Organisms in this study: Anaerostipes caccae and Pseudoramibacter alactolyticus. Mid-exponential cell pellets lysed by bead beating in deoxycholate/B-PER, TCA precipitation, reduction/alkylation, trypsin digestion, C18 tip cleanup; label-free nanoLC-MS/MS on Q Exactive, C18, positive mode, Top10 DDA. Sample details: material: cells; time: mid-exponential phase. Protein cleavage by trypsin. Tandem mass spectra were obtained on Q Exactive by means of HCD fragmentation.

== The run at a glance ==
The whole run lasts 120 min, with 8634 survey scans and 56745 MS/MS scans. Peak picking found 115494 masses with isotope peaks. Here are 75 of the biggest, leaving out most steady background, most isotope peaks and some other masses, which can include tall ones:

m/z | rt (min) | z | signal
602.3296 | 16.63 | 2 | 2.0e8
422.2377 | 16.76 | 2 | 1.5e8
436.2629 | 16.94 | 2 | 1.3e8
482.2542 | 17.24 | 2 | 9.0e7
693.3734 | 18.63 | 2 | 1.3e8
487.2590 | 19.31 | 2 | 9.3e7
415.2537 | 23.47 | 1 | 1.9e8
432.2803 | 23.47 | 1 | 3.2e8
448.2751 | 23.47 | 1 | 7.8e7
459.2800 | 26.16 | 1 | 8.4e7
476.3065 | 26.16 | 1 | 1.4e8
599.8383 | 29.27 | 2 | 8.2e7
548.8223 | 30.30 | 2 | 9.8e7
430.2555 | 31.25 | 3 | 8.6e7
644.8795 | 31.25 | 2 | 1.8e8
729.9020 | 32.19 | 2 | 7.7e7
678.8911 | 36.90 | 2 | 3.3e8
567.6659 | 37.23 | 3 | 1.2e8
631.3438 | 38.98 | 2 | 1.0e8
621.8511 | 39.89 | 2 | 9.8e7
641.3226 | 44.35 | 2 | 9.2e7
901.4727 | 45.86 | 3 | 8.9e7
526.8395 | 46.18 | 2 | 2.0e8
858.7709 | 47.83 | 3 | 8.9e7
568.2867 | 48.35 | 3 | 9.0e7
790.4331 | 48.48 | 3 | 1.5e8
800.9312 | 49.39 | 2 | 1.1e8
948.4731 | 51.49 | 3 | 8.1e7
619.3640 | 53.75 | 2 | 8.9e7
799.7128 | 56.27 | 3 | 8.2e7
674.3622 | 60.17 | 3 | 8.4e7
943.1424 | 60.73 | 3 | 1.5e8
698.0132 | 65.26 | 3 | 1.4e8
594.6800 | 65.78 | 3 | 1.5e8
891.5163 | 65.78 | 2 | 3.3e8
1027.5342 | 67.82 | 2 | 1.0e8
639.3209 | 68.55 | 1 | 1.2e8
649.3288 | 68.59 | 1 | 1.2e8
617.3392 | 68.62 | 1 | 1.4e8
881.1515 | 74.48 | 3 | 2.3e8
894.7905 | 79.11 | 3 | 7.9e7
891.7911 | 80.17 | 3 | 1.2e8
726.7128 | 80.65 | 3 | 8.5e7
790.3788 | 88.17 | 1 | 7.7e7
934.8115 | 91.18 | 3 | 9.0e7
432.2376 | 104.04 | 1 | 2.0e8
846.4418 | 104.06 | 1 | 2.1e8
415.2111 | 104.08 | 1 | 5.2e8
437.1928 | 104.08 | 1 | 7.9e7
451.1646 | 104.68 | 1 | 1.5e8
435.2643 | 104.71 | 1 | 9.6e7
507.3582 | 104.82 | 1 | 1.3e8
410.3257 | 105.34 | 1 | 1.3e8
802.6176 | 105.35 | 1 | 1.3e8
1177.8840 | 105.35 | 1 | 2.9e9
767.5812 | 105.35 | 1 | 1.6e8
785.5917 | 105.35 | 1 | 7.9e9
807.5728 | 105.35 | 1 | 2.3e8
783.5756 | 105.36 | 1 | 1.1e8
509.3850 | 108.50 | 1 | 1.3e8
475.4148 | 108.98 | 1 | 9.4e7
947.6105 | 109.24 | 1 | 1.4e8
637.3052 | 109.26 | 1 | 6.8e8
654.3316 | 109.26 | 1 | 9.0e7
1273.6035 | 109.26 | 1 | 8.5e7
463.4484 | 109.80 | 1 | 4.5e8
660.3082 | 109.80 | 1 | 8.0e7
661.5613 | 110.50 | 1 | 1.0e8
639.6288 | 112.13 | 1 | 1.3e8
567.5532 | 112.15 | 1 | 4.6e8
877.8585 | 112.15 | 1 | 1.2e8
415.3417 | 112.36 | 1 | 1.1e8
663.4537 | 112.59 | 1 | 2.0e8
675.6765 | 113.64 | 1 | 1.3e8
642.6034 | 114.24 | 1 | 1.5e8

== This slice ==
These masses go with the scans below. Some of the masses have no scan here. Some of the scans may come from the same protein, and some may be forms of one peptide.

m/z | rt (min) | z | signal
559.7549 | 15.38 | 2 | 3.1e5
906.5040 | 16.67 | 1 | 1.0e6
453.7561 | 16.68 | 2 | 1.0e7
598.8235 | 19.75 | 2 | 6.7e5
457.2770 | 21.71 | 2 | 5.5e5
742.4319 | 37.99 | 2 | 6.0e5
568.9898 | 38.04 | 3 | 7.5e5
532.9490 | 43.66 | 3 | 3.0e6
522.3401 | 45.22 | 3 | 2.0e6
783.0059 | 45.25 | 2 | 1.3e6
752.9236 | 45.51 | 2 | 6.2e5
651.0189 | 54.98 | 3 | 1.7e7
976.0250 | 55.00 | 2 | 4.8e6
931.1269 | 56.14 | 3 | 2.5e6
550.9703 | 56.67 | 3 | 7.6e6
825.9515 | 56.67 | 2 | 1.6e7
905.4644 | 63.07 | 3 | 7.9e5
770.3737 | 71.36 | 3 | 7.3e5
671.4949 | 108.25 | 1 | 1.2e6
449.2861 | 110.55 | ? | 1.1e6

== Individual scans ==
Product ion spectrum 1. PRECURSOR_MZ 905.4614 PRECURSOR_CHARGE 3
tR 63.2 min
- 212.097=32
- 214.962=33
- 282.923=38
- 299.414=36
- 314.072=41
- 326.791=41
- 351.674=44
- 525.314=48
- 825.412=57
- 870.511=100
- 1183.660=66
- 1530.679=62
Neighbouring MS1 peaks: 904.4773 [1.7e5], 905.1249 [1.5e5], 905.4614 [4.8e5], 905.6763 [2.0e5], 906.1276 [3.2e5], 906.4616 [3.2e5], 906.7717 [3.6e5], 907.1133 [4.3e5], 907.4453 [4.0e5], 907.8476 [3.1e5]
Peptide: ADPDSERDFDAVVLGGGAAGIAAAIAAGR at M+1
Probability: 0.60
Other candidates: other, 0.40
Protein: Pyridine nucleotide-disulfide oxidoreductase (HMP0721_0062, E6MDI0), if the peptide is right
Peaks accounted for: {"y10": 870.511, "y15": 1183.660, "b14": 1530.679}

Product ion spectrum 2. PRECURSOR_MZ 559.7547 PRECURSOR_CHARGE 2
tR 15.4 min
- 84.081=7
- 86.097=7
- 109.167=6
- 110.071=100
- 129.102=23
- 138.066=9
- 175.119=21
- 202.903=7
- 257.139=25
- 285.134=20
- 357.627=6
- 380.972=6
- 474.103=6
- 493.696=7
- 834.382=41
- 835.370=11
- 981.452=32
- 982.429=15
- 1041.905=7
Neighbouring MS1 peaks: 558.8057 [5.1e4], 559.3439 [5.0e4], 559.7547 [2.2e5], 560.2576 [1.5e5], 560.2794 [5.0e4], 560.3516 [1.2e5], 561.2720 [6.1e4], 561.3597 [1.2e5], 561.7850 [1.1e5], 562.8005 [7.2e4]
Peptide: HFEETYHR
Probability: 0.90
Protein: Ethanolamine utilization protein (HMP0721_1626, E6MI93)
Peaks accounted for: {"imm. H": 110.071, "y1": 175.119, "a2": 257.139, "b2": 285.134, "y6": 834.382, "y7": 981.452}

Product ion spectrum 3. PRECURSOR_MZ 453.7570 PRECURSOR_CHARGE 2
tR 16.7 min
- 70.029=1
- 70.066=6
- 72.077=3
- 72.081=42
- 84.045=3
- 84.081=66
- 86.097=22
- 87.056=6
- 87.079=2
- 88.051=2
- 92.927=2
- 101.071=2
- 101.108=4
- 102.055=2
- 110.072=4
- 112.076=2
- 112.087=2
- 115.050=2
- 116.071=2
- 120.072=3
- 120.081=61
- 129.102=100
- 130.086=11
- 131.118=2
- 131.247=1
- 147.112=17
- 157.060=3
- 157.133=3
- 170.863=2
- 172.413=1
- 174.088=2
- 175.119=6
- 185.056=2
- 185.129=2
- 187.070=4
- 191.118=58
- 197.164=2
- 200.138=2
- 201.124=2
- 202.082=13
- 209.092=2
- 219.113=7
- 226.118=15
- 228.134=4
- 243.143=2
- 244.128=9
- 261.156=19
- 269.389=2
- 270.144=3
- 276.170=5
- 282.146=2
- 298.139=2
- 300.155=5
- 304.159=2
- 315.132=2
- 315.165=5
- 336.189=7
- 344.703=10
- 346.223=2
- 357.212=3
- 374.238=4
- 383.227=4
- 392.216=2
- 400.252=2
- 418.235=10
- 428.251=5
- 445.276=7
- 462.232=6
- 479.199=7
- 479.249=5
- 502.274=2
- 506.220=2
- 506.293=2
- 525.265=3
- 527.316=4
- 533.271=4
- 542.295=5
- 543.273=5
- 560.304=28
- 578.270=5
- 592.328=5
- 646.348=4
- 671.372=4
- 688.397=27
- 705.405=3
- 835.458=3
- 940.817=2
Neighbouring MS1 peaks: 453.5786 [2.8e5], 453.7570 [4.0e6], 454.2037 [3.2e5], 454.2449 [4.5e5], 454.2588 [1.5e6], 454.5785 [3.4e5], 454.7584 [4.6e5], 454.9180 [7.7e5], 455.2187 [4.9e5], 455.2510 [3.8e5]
Peptide: AFKDALNK
Probability: 0.99
Protein: DNA-binding protein HU (hup, E6MGM2)
Peaks accounted for: {"imm. K-NH3": 84.081, "imm. L/I": 86.097, "imm. N": 87.056, "imm. K": 101.108, "imm. F": 120.081, "y1-H2O": 129.102, "y1-NH3": 130.086, "y1": 147.112, "internal AL-CO": 157.133, "internal AL": 185.129, "internal DA": 187.070, "a2": 191.118, "internal LN-CO": 200.138, "b2": 219.113, "internal LN": 228.134, "y2-H2O": 243.143, "y2-NH3": 244.128, "y2": 261.156, "internal FK": 276.170, "internal DAL": 300.155, "b6-NH3++": 315.165, "y6-NH3++": 336.189, "y6++": 344.703, "y3-NH3": 357.212, "y3": 374.238, "y7++": 418.235, "y4-NH3": 428.251, "y4": 445.276, "b4": 462.232, "b5": 533.271, "y5-H2O": 542.295, "y5-NH3": 543.273, "y5": 560.304, "b6": 646.348, "y6-NH3": 671.372, "y6": 688.397, "y7": 835.458}

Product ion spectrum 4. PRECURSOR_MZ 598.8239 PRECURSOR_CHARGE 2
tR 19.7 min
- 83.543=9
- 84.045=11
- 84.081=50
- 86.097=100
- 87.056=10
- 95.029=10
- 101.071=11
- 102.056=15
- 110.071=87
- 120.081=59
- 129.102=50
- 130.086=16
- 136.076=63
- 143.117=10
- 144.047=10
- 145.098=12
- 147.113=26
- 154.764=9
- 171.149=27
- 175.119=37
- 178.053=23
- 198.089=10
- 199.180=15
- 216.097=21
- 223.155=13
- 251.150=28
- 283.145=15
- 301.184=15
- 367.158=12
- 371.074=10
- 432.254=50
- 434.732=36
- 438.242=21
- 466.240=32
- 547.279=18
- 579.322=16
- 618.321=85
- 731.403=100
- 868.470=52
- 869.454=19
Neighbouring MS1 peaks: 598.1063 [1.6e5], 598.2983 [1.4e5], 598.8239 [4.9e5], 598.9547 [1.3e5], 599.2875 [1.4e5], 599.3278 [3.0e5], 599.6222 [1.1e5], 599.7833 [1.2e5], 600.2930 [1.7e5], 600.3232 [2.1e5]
Peptide: AGSLHLADASVR
Probability: 0.99
Protein: Dehydrogenase E1 component (HMP0721_0060, E6MDH8)
Peaks accounted for: {"imm. L/I": 86.097, "a2": 101.071, "imm. H": 110.071, "y1": 175.119, "b3-H2O": 198.089, "b3": 216.097, "internal LH-CO": 223.155, "internal LH": 251.150, "y4": 432.254, "y8++": 434.732, "a5": 438.242, "b5": 466.240, "y5": 547.279, "b6": 579.322, "y6": 618.321, "y7": 731.403, "y8": 868.470}

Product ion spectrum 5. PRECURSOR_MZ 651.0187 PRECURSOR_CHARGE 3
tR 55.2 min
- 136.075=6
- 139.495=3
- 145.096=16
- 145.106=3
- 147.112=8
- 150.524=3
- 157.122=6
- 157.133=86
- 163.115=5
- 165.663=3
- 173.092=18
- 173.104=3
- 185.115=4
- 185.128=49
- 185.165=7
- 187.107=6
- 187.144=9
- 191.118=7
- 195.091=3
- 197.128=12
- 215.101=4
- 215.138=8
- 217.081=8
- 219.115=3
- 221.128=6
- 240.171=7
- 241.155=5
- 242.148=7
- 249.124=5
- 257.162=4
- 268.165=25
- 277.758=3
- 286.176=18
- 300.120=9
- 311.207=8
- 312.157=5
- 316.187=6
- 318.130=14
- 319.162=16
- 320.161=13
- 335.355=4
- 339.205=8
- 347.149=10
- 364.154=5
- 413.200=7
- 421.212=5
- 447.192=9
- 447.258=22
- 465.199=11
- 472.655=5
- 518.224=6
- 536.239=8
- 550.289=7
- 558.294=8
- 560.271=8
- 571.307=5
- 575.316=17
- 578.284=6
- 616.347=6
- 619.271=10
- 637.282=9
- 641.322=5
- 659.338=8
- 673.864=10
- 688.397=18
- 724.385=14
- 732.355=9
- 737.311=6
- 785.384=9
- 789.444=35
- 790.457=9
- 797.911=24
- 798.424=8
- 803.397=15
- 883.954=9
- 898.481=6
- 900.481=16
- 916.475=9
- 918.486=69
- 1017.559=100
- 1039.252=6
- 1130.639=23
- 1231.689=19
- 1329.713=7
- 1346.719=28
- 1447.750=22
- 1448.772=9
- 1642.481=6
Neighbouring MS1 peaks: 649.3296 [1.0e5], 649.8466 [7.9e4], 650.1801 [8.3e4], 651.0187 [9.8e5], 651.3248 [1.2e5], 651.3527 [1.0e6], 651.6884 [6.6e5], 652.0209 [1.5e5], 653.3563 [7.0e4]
Peptide: ALTAFTDTIVETLQKGDK
Probability: 0.99
Protein: DNA-binding protein HU (hup, E6MGM2)
Peaks accounted for: {"internal TA-CO": 145.096, "y1": 147.112, "a2": 157.133, "internal TA": 173.092, "b2": 185.128, "internal LT-CO": 187.144, "internal AF-CO": 191.118, "internal LT-H2O": 197.128, "internal LT": 215.138, "internal TD": 217.081, "internal AF": 219.115, "internal FT-CO": 221.128, "internal LQ": 242.148, "internal FT": 249.124, "internal QK": 257.162, "b3-H2O": 268.165, "b3": 286.176, "internal TDT-H2O": 300.120, "internal TDT": 318.130, "y3": 319.162, "internal TAF": 320.161, "b4-H2O": 339.205, "y4": 447.258, "internal FTDT": 465.199, "y5-NH3": 558.294, "y5": 575.316, "y11++": 616.347, "y12++": 673.864, "y6": 688.397, "y13++": 724.385, "y7": 789.444, "y14++": 797.911, "b8-H2O": 803.397, "y16++": 883.954, "y8-H2O": 900.481, "b9-H2O": 916.475, "y8": 918.486, "y9": 1017.559, "y10": 1130.639, "y11": 1231.689, "y12": 1346.719, "y13": 1447.750}

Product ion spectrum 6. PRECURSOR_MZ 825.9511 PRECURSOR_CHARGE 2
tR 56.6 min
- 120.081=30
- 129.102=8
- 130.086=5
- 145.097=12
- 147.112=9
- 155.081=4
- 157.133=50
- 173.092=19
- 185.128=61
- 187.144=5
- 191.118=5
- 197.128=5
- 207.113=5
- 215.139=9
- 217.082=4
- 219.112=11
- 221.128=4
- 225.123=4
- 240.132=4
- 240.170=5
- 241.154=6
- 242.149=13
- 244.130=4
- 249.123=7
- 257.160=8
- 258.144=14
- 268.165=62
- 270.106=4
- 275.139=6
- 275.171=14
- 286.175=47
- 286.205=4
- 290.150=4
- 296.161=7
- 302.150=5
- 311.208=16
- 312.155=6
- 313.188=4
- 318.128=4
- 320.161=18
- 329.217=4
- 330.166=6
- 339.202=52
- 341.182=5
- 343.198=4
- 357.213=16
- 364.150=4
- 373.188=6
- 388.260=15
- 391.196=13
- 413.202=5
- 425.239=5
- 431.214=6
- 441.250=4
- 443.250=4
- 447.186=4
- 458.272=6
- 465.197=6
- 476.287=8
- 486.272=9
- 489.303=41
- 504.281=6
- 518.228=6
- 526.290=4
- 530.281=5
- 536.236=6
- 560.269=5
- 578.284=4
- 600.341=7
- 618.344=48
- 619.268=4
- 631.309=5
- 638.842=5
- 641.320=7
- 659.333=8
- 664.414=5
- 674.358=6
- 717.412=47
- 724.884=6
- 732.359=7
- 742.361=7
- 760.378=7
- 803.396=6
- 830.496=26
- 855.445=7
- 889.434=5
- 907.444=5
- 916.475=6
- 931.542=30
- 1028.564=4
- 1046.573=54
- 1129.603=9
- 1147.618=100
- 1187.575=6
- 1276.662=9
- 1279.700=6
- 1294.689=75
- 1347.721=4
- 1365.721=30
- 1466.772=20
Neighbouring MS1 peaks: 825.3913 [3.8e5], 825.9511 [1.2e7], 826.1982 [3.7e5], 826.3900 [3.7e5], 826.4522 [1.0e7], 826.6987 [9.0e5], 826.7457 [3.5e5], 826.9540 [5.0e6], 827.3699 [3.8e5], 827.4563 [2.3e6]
Against scan 5, this peptide measures about 300.15 Da lighter. Shared peaks include scan 5's b2, b3 and y1. Shifted by that mass: that scan's y5 to 275.171 (y2 here), y7 to 489.303 (y4 here), y8 to 618.344 (y5 here), y9 to 717.412 (y6 here), y10 to 830.496 (y7 here).
Peptide: ALTAFTDTIVETLQK
Probability: 0.99
Protein: DNA-binding protein HU (hup, E6MGM2)
Peaks accounted for: {"imm. F": 120.081, "y1-H2O": 129.102, "y1-NH3": 130.086, "internal TA-CO": 145.097, "y1": 147.112, "internal TA-H2O": 155.081, "a2": 157.133, "internal TA": 173.092, "b2": 185.128, "internal LT-CO": 187.144, "internal AF-CO": 191.118, "internal LT-H2O": 197.128, "internal LT": 215.139, "internal TD": 217.082, "internal AF": 219.112, "internal FT-CO": 221.128, "internal LQ": 242.149, "internal FT": 249.123, "y2-H2O": 257.160, "y2-NH3": 258.144, "b3-H2O": 268.165, "y2": 275.171, "b3": 286.175, "internal TAF-H2O": 302.150, "internal DTI-H2O": 312.155, "internal TDT": 318.128, "internal TAF": 320.161, "a4": 329.217, "internal DTI": 330.166, "b4-H2O": 339.202, "internal TLQ": 343.198, "b4": 357.213, "internal FTD": 364.150, "internal TDTI": 431.214, "internal TIVE": 443.250, "internal FTDT": 465.197, "a5": 476.287, "b5-H2O": 486.272, "y4": 489.303, "b5": 504.281, "y5": 618.344, "y11-H2O++": 638.842, "y12-H2O++": 674.358, "y6": 717.412, "y13-H2O++": 724.884, "b8-H2O": 803.396, "y7": 830.496, "b9-H2O": 916.475, "y8": 931.542, "y9-H2O": 1028.564, "y9": 1046.573, "y10-H2O": 1129.603, "y10": 1147.618, "y11": 1294.689, "y12-H2O": 1347.721, "y12": 1365.721, "y13": 1466.772}

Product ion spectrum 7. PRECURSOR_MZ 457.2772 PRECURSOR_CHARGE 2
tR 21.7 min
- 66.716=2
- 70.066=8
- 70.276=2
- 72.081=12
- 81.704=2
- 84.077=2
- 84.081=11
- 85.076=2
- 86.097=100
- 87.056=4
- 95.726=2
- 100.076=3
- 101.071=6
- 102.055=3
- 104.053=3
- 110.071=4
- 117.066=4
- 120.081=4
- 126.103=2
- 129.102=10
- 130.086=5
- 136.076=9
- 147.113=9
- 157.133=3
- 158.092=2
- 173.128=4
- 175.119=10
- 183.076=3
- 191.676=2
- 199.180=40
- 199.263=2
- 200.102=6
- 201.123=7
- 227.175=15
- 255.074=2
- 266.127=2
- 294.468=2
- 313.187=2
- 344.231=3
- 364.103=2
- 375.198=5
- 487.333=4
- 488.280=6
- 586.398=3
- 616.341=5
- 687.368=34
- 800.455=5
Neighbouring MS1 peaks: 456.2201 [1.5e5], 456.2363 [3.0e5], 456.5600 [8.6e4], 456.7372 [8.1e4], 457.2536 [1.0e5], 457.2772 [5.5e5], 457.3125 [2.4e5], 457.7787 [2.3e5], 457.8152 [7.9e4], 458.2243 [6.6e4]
Peptide: LIAQIAER
Probability: 0.99
Protein: Ethanolamine utilization protein (HMP0721_1626, E6MI93)
Peaks accounted for: {"imm. L/I": 86.097, "imm. Q": 101.071, "imm. E": 102.055, "y1-NH3": 158.092, "y1": 175.119, "a2": 199.180, "internal AQ": 200.102, "b2": 227.175, "internal IAQ": 313.187, "y3": 375.198, "y4": 488.280, "y5": 616.341, "y6": 687.368, "y7": 800.455}

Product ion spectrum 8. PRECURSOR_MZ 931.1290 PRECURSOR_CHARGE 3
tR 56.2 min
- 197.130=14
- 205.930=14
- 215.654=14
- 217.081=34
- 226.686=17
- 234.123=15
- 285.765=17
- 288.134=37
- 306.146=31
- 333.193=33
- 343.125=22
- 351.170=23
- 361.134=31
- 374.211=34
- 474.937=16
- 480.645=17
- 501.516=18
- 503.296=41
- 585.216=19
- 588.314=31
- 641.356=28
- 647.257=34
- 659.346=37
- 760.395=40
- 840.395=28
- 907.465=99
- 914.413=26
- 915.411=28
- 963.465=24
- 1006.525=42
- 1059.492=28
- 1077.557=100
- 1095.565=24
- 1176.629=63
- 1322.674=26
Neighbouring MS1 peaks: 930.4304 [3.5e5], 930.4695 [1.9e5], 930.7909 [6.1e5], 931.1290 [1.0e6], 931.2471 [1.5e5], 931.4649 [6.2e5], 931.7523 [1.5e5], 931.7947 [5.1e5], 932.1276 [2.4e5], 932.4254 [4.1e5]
Peptide: AHAYGM(+15.99)PGITVDGNDVVAVFTAVDQAR at M+1
Probability: 0.70
Other candidates: AH(+15.99)AYGMPGITVDGNDVVAVFTAVDQAR at M+1, 0.10; AHAYGMP(+15.99)GITVDGNDVVAVFTAVDQAR at M+1, 0.05; other, 0.15
The site of the modification is ambiguous.
Protein: Dehydrogenase E1 component (HMP0721_0060, E6MDH8)
Peaks accounted for, taking the likeliest candidate: {"y3": 374.211, "y5": 588.314, "b6": 647.257, "y6": 659.346, "y7": 760.395, "y8": 907.465, "b9": 914.413, "b9 isotope": 915.411, "y9": 1006.525, "y10": 1077.557, "y11": 1176.629}

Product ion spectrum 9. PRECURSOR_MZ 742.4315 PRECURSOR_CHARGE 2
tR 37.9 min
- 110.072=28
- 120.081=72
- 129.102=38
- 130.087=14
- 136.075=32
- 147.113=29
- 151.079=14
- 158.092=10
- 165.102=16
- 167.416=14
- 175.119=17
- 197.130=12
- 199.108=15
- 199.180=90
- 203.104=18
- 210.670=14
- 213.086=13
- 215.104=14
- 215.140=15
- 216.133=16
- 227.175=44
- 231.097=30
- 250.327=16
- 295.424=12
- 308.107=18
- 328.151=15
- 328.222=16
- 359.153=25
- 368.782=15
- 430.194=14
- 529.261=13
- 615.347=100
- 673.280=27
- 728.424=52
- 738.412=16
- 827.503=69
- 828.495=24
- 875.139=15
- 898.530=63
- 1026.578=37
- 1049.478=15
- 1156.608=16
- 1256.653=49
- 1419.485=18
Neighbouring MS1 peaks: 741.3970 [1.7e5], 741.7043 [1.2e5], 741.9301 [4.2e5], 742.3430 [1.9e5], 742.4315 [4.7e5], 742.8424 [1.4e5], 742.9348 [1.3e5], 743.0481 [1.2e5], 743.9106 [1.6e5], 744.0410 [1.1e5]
Peptide: IITEQAVIPLTER at M+1
Probability: 0.99
Protein: Ethanolamine utilization protein (HMP0721_1626, E6MI93)
Peaks accounted for: {"y1-NH3": 158.092, "y1": 175.119, "internal IT-H2O": 197.130, "a2": 199.180, "internal TE-CO": 203.104, "internal TE-H2O": 213.086, "internal IT": 215.140, "b2": 227.175, "internal TE": 231.097, "b3": 328.222, "internal TEQ": 359.153, "internal TEQA": 430.194, "y5": 615.347, "y6": 728.424, "b7-NH3": 738.412, "y7": 827.503, "y8": 898.530, "y9": 1026.578}

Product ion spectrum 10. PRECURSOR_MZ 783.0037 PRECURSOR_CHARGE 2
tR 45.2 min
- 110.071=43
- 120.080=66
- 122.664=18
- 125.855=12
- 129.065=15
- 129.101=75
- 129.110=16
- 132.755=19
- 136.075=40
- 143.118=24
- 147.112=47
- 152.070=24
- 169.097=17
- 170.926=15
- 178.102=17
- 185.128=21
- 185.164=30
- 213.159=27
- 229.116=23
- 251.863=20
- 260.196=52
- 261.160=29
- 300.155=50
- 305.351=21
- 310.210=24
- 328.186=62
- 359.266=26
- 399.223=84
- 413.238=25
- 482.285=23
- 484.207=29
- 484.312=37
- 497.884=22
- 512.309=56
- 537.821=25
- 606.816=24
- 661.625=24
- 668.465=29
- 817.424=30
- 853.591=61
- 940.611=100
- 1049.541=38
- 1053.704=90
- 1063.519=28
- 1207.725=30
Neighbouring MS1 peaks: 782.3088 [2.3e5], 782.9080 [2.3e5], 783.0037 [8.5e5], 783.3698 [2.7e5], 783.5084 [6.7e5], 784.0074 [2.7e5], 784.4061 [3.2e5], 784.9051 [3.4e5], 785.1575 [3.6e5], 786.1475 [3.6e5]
Peptide: VIDALLSGKPVIVLK
Probability: 0.99
Protein: Ethanolamine utilization protein (HMP0721_1626, E6MI93)
Peaks accounted for: {"y1-H2O": 129.101, "y1": 147.112, "internal AL": 185.128, "a2": 185.164, "b2": 213.159, "internal ID": 229.116, "y2": 260.196, "internal IDA": 300.155, "internal PVI": 310.210, "b3": 328.186, "y3": 359.266, "b4": 399.223, "internal IDAL": 413.238, "a5": 484.312, "b5": 512.309, "y6": 668.465, "y8": 853.591, "y9": 940.611, "y10": 1053.704}

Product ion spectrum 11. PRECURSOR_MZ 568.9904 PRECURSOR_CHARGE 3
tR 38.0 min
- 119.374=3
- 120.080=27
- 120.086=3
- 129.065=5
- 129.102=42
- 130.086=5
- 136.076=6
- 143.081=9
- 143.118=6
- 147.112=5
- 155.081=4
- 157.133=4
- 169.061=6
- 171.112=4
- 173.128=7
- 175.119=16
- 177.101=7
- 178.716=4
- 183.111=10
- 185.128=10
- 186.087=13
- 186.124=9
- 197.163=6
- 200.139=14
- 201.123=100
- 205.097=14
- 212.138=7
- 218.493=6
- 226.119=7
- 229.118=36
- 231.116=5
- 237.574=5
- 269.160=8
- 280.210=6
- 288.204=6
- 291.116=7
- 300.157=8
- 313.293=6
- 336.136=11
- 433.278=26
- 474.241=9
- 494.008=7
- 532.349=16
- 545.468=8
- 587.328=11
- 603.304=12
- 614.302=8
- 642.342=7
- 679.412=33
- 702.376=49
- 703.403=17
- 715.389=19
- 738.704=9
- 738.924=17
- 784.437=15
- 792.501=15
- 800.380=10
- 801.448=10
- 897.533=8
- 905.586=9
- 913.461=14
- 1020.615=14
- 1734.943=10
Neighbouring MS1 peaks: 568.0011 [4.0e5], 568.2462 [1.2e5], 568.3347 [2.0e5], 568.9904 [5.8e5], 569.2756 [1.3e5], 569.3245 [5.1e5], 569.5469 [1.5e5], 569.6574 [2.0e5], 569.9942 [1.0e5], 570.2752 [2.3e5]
Peptide: DLAAEGKDILFVGTKK
Probability: 0.99
Protein: Small ribosomal subunit protein uS2 (rpsB, E6MFE3)
Peaks accounted for: {"imm. F": 120.080, "y1-H2O": 129.102, "y1-NH3": 130.086, "internal AA": 143.081, "y1": 147.112, "internal LA-CO": 157.133, "internal LA": 185.128, "internal GK": 186.124, "a2": 201.123, "b2": 229.118, "b3": 300.157, "y4": 433.278, "y5": 532.349, "y6": 679.412, "y13++": 703.403, "y14++": 738.924, "y7": 792.501, "b8": 800.380, "y8": 905.586, "b9": 913.461, "y9": 1020.615}

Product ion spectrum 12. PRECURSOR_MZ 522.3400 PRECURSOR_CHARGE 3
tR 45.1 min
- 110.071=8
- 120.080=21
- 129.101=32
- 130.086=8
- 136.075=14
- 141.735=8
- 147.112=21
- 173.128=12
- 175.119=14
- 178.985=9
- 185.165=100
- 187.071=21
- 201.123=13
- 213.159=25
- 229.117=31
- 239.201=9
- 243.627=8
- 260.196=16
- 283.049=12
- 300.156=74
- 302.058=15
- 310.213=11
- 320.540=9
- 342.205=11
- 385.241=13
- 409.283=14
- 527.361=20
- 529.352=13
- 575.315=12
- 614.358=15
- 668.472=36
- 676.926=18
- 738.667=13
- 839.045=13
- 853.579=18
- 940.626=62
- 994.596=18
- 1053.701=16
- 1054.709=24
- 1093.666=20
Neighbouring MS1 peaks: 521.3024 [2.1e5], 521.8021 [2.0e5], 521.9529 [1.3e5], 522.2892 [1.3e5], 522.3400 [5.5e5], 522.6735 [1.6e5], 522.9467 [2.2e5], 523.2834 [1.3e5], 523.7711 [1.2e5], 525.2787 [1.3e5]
Same neutral mass as scan 10, in a different charge state and at about the same time. Shared peaks include that scan's b2, y1, y2, y6, y8, y9 and y10.
Peptide: VIDALLSGKPVIVLK
Probability: 0.99
Protein: Ethanolamine utilization protein (HMP0721_1626, E6MI93)
Peaks accounted for: {"y1-H2O": 129.101, "y1-NH3": 130.086, "y1": 147.112, "internal LS-CO": 173.128, "a2": 185.165, "internal DA": 187.071, "internal LS": 201.123, "b2": 213.159, "internal ID": 229.117, "y2": 260.196, "internal IDA": 300.156, "internal PVI": 310.213, "internal ALLS": 385.241, "internal PVIV": 409.283, "y10++": 527.361, "y6": 668.472, "y13++": 676.926, "y8": 853.579, "y9": 940.626, "b10": 994.596, "y10": 1053.701, "b11": 1093.666}

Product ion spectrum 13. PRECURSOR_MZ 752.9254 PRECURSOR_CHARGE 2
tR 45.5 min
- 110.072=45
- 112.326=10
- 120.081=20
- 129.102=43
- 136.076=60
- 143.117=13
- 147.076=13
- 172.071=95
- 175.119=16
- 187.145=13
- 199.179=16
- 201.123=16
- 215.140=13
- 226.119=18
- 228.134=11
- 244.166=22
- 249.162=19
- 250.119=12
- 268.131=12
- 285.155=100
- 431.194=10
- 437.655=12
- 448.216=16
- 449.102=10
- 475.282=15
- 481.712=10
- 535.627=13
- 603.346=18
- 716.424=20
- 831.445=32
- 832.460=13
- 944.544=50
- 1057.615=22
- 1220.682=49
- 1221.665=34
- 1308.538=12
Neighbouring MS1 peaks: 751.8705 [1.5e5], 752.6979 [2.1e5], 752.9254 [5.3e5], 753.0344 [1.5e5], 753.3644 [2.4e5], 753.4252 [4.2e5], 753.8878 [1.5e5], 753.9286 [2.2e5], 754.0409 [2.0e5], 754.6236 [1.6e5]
Peptide: NGIYIIDLQQTVK
Probability: 0.99
Protein: Small ribosomal subunit protein uS2 (rpsB, E6MFE3)
Peaks accounted for: {"y1-H2O": 129.102, "imm. Y": 136.076, "b2": 172.071, "internal TV": 201.123, "b3-NH3": 268.131, "b3": 285.155, "b4-NH3": 431.194, "b4": 448.216, "y4": 475.282, "y5": 603.346, "y6": 716.424, "y7": 831.445, "y8": 944.544, "y9": 1057.615, "y10": 1220.682}

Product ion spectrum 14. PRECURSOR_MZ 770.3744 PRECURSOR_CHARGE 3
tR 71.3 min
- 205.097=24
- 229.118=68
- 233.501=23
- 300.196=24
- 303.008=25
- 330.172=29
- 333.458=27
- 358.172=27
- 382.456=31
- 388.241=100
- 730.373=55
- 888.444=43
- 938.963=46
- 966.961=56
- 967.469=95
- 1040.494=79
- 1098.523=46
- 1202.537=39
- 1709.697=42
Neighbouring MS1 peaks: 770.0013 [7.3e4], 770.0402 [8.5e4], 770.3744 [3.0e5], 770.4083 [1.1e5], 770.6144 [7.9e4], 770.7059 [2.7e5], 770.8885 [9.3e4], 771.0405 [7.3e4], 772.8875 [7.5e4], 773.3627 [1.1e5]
Peptide: LDFGTWEQIFYYELDGRR at M+1
Probability: 0.60
Other candidates: other, 0.40
Protein: Secondary thiamine-phosphate synthase enzyme (HMP0721_0995, E6MG62), if the peptide is right
Peaks accounted for: {"internal FG": 205.097, "b2": 229.118, "b3-H2O": 358.172, "y3": 388.241, "y11++": 730.373, "y15++": 966.961, "y15++ isotope": 967.469, "y16++": 1040.494}

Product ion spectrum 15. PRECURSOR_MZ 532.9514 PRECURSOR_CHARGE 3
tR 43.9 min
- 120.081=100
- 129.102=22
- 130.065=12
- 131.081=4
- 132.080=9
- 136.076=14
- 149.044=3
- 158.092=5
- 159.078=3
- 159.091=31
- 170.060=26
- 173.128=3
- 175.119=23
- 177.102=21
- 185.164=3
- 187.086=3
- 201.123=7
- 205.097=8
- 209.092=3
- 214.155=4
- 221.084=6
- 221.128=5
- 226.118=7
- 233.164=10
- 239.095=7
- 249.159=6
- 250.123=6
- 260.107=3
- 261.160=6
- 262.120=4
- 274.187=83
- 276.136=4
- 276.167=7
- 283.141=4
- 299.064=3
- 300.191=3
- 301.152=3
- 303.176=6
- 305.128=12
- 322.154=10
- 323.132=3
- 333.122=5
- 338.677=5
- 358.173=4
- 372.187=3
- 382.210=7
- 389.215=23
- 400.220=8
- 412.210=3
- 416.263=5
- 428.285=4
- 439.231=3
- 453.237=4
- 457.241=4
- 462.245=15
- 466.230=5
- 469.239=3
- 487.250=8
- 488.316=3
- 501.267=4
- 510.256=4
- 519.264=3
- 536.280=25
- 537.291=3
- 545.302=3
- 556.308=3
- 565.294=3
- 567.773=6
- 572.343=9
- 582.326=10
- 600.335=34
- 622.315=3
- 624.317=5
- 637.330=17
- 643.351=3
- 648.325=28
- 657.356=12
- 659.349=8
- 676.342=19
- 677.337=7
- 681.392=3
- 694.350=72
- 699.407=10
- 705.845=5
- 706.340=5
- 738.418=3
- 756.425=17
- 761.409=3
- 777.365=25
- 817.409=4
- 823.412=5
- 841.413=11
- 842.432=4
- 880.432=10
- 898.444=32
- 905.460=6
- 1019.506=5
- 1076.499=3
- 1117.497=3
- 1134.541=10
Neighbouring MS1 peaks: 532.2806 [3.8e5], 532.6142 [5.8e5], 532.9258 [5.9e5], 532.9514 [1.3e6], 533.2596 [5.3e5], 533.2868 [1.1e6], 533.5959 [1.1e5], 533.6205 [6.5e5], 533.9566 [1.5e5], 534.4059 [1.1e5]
Peptide: GDKVSLVGFGTFDVR
Probability: 0.99
Protein: DNA-binding protein HU (hup, E6MGM2)
Peaks accounted for: {"imm. F": 120.081, "internal GT-CO": 131.081, "y1-NH3": 158.092, "internal GT": 159.078, "internal SL-CO": 173.128, "y1": 175.119, "internal GF-CO": 177.102, "internal SL": 201.123, "internal GF": 205.097, "internal GFG": 262.120, "y2": 274.187, "b3-H2O": 283.141, "internal VSL": 300.191, "b3": 301.152, "y6-H2O++": 338.677, "y3-NH3": 372.187, "b4-H2O": 382.210, "y3": 389.215, "b4": 400.220, "y7-H2O++": 412.210, "internal KVSL": 428.285, "b5-H2O": 469.239, "b5": 487.250, "y4": 536.280, "a6": 572.343, "b6-H2O": 582.326, "b6": 600.335, "y5": 637.330, "y6-H2O": 676.342, "b7-H2O": 681.392, "y6": 694.350, "b7": 699.407, "b8-H2O": 738.418, "b8": 756.425, "y14-H2O++": 761.409, "y7-H2O": 823.412, "y7": 841.413, "y8-H2O": 880.432, "y8": 898.444}

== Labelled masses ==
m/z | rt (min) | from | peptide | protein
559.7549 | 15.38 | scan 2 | HFEETYHR | Ethanolamine utilization protein (E6MI93)
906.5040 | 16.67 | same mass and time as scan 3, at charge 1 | AFKDALNK | hup
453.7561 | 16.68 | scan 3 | AFKDALNK | hup
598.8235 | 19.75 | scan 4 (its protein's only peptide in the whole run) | AGSLHLADASVR | Dehydrogenase E1 component (E6MDH8) (rests on one peptide)
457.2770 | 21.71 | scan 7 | LIAQIAER | Ethanolamine utilization protein (E6MI93)
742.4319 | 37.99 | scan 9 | IITEQAVIPLTER at M+1 | Ethanolamine utilization protein (E6MI93)
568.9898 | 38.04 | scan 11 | DLAAEGKDILFVGTKK | rpsB
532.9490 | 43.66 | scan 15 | GDKVSLVGFGTFDVR | hup
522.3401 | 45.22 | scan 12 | VIDALLSGKPVIVLK | Ethanolamine utilization protein (E6MI93)
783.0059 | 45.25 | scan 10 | VIDALLSGKPVIVLK | Ethanolamine utilization protein (E6MI93)
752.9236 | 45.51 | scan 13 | NGIYIIDLQQTVK | rpsB
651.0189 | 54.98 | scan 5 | ALTAFTDTIVETLQKGDK | hup
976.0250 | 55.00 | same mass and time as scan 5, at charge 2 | ALTAFTDTIVETLQKGDK | hup
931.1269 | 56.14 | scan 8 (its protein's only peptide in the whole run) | AHAYGM(+15.99)PGITVDGNDVVAVFTAVDQAR at M+1 (site uncertain) | Dehydrogenase E1 component (E6MDH8) (rests on one peptide)
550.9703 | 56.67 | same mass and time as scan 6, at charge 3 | ALTAFTDTIVETLQK | hup
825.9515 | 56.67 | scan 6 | ALTAFTDTIVETLQK | hup
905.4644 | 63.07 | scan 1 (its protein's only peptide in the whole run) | ADPDSERDFDAVVLGGGAAGIAAAIAAGR at M+1 (uncertain) | Pyridine nucleotide-disulfide oxidoreductase (E6MDI0), if the peptide is right (rests on one peptide)
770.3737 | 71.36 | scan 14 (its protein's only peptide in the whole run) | LDFGTWEQIFYYELDGRR at M+1 (uncertain) | Secondary thiamine-phosphate synthase enzyme (E6MG62), if the peptide is right (rests on one peptide)
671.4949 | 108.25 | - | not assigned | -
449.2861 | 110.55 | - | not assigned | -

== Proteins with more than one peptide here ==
- Scans 2, 7, 9, 10 and 12: 4 peptides of Ethanolamine utilization protein (HMP0721_1626, E6MI93). These scans cover residues 16-23, 111-125, 144-151 and 220-232 of its 265 residues.
- Scans 3, 5, 6 and 15: 4 peptides of DNA-binding protein HU (hup, E6MGM2). These scans cover residues 24-53 and 84-91 of its 91 residues.
- Scans 4 and 8: 2 peptides of Dehydrogenase E1 component (HMP0721_0060, E6MDH8). These scans cover residues 102-113 and 200-226 of its 324 residues.
- Scans 11 and 13: 2 peptides of Small ribosomal subunit protein uS2 (rpsB, E6MFE3). These scans cover residues 53-65 and 76-91 of its 265 residues.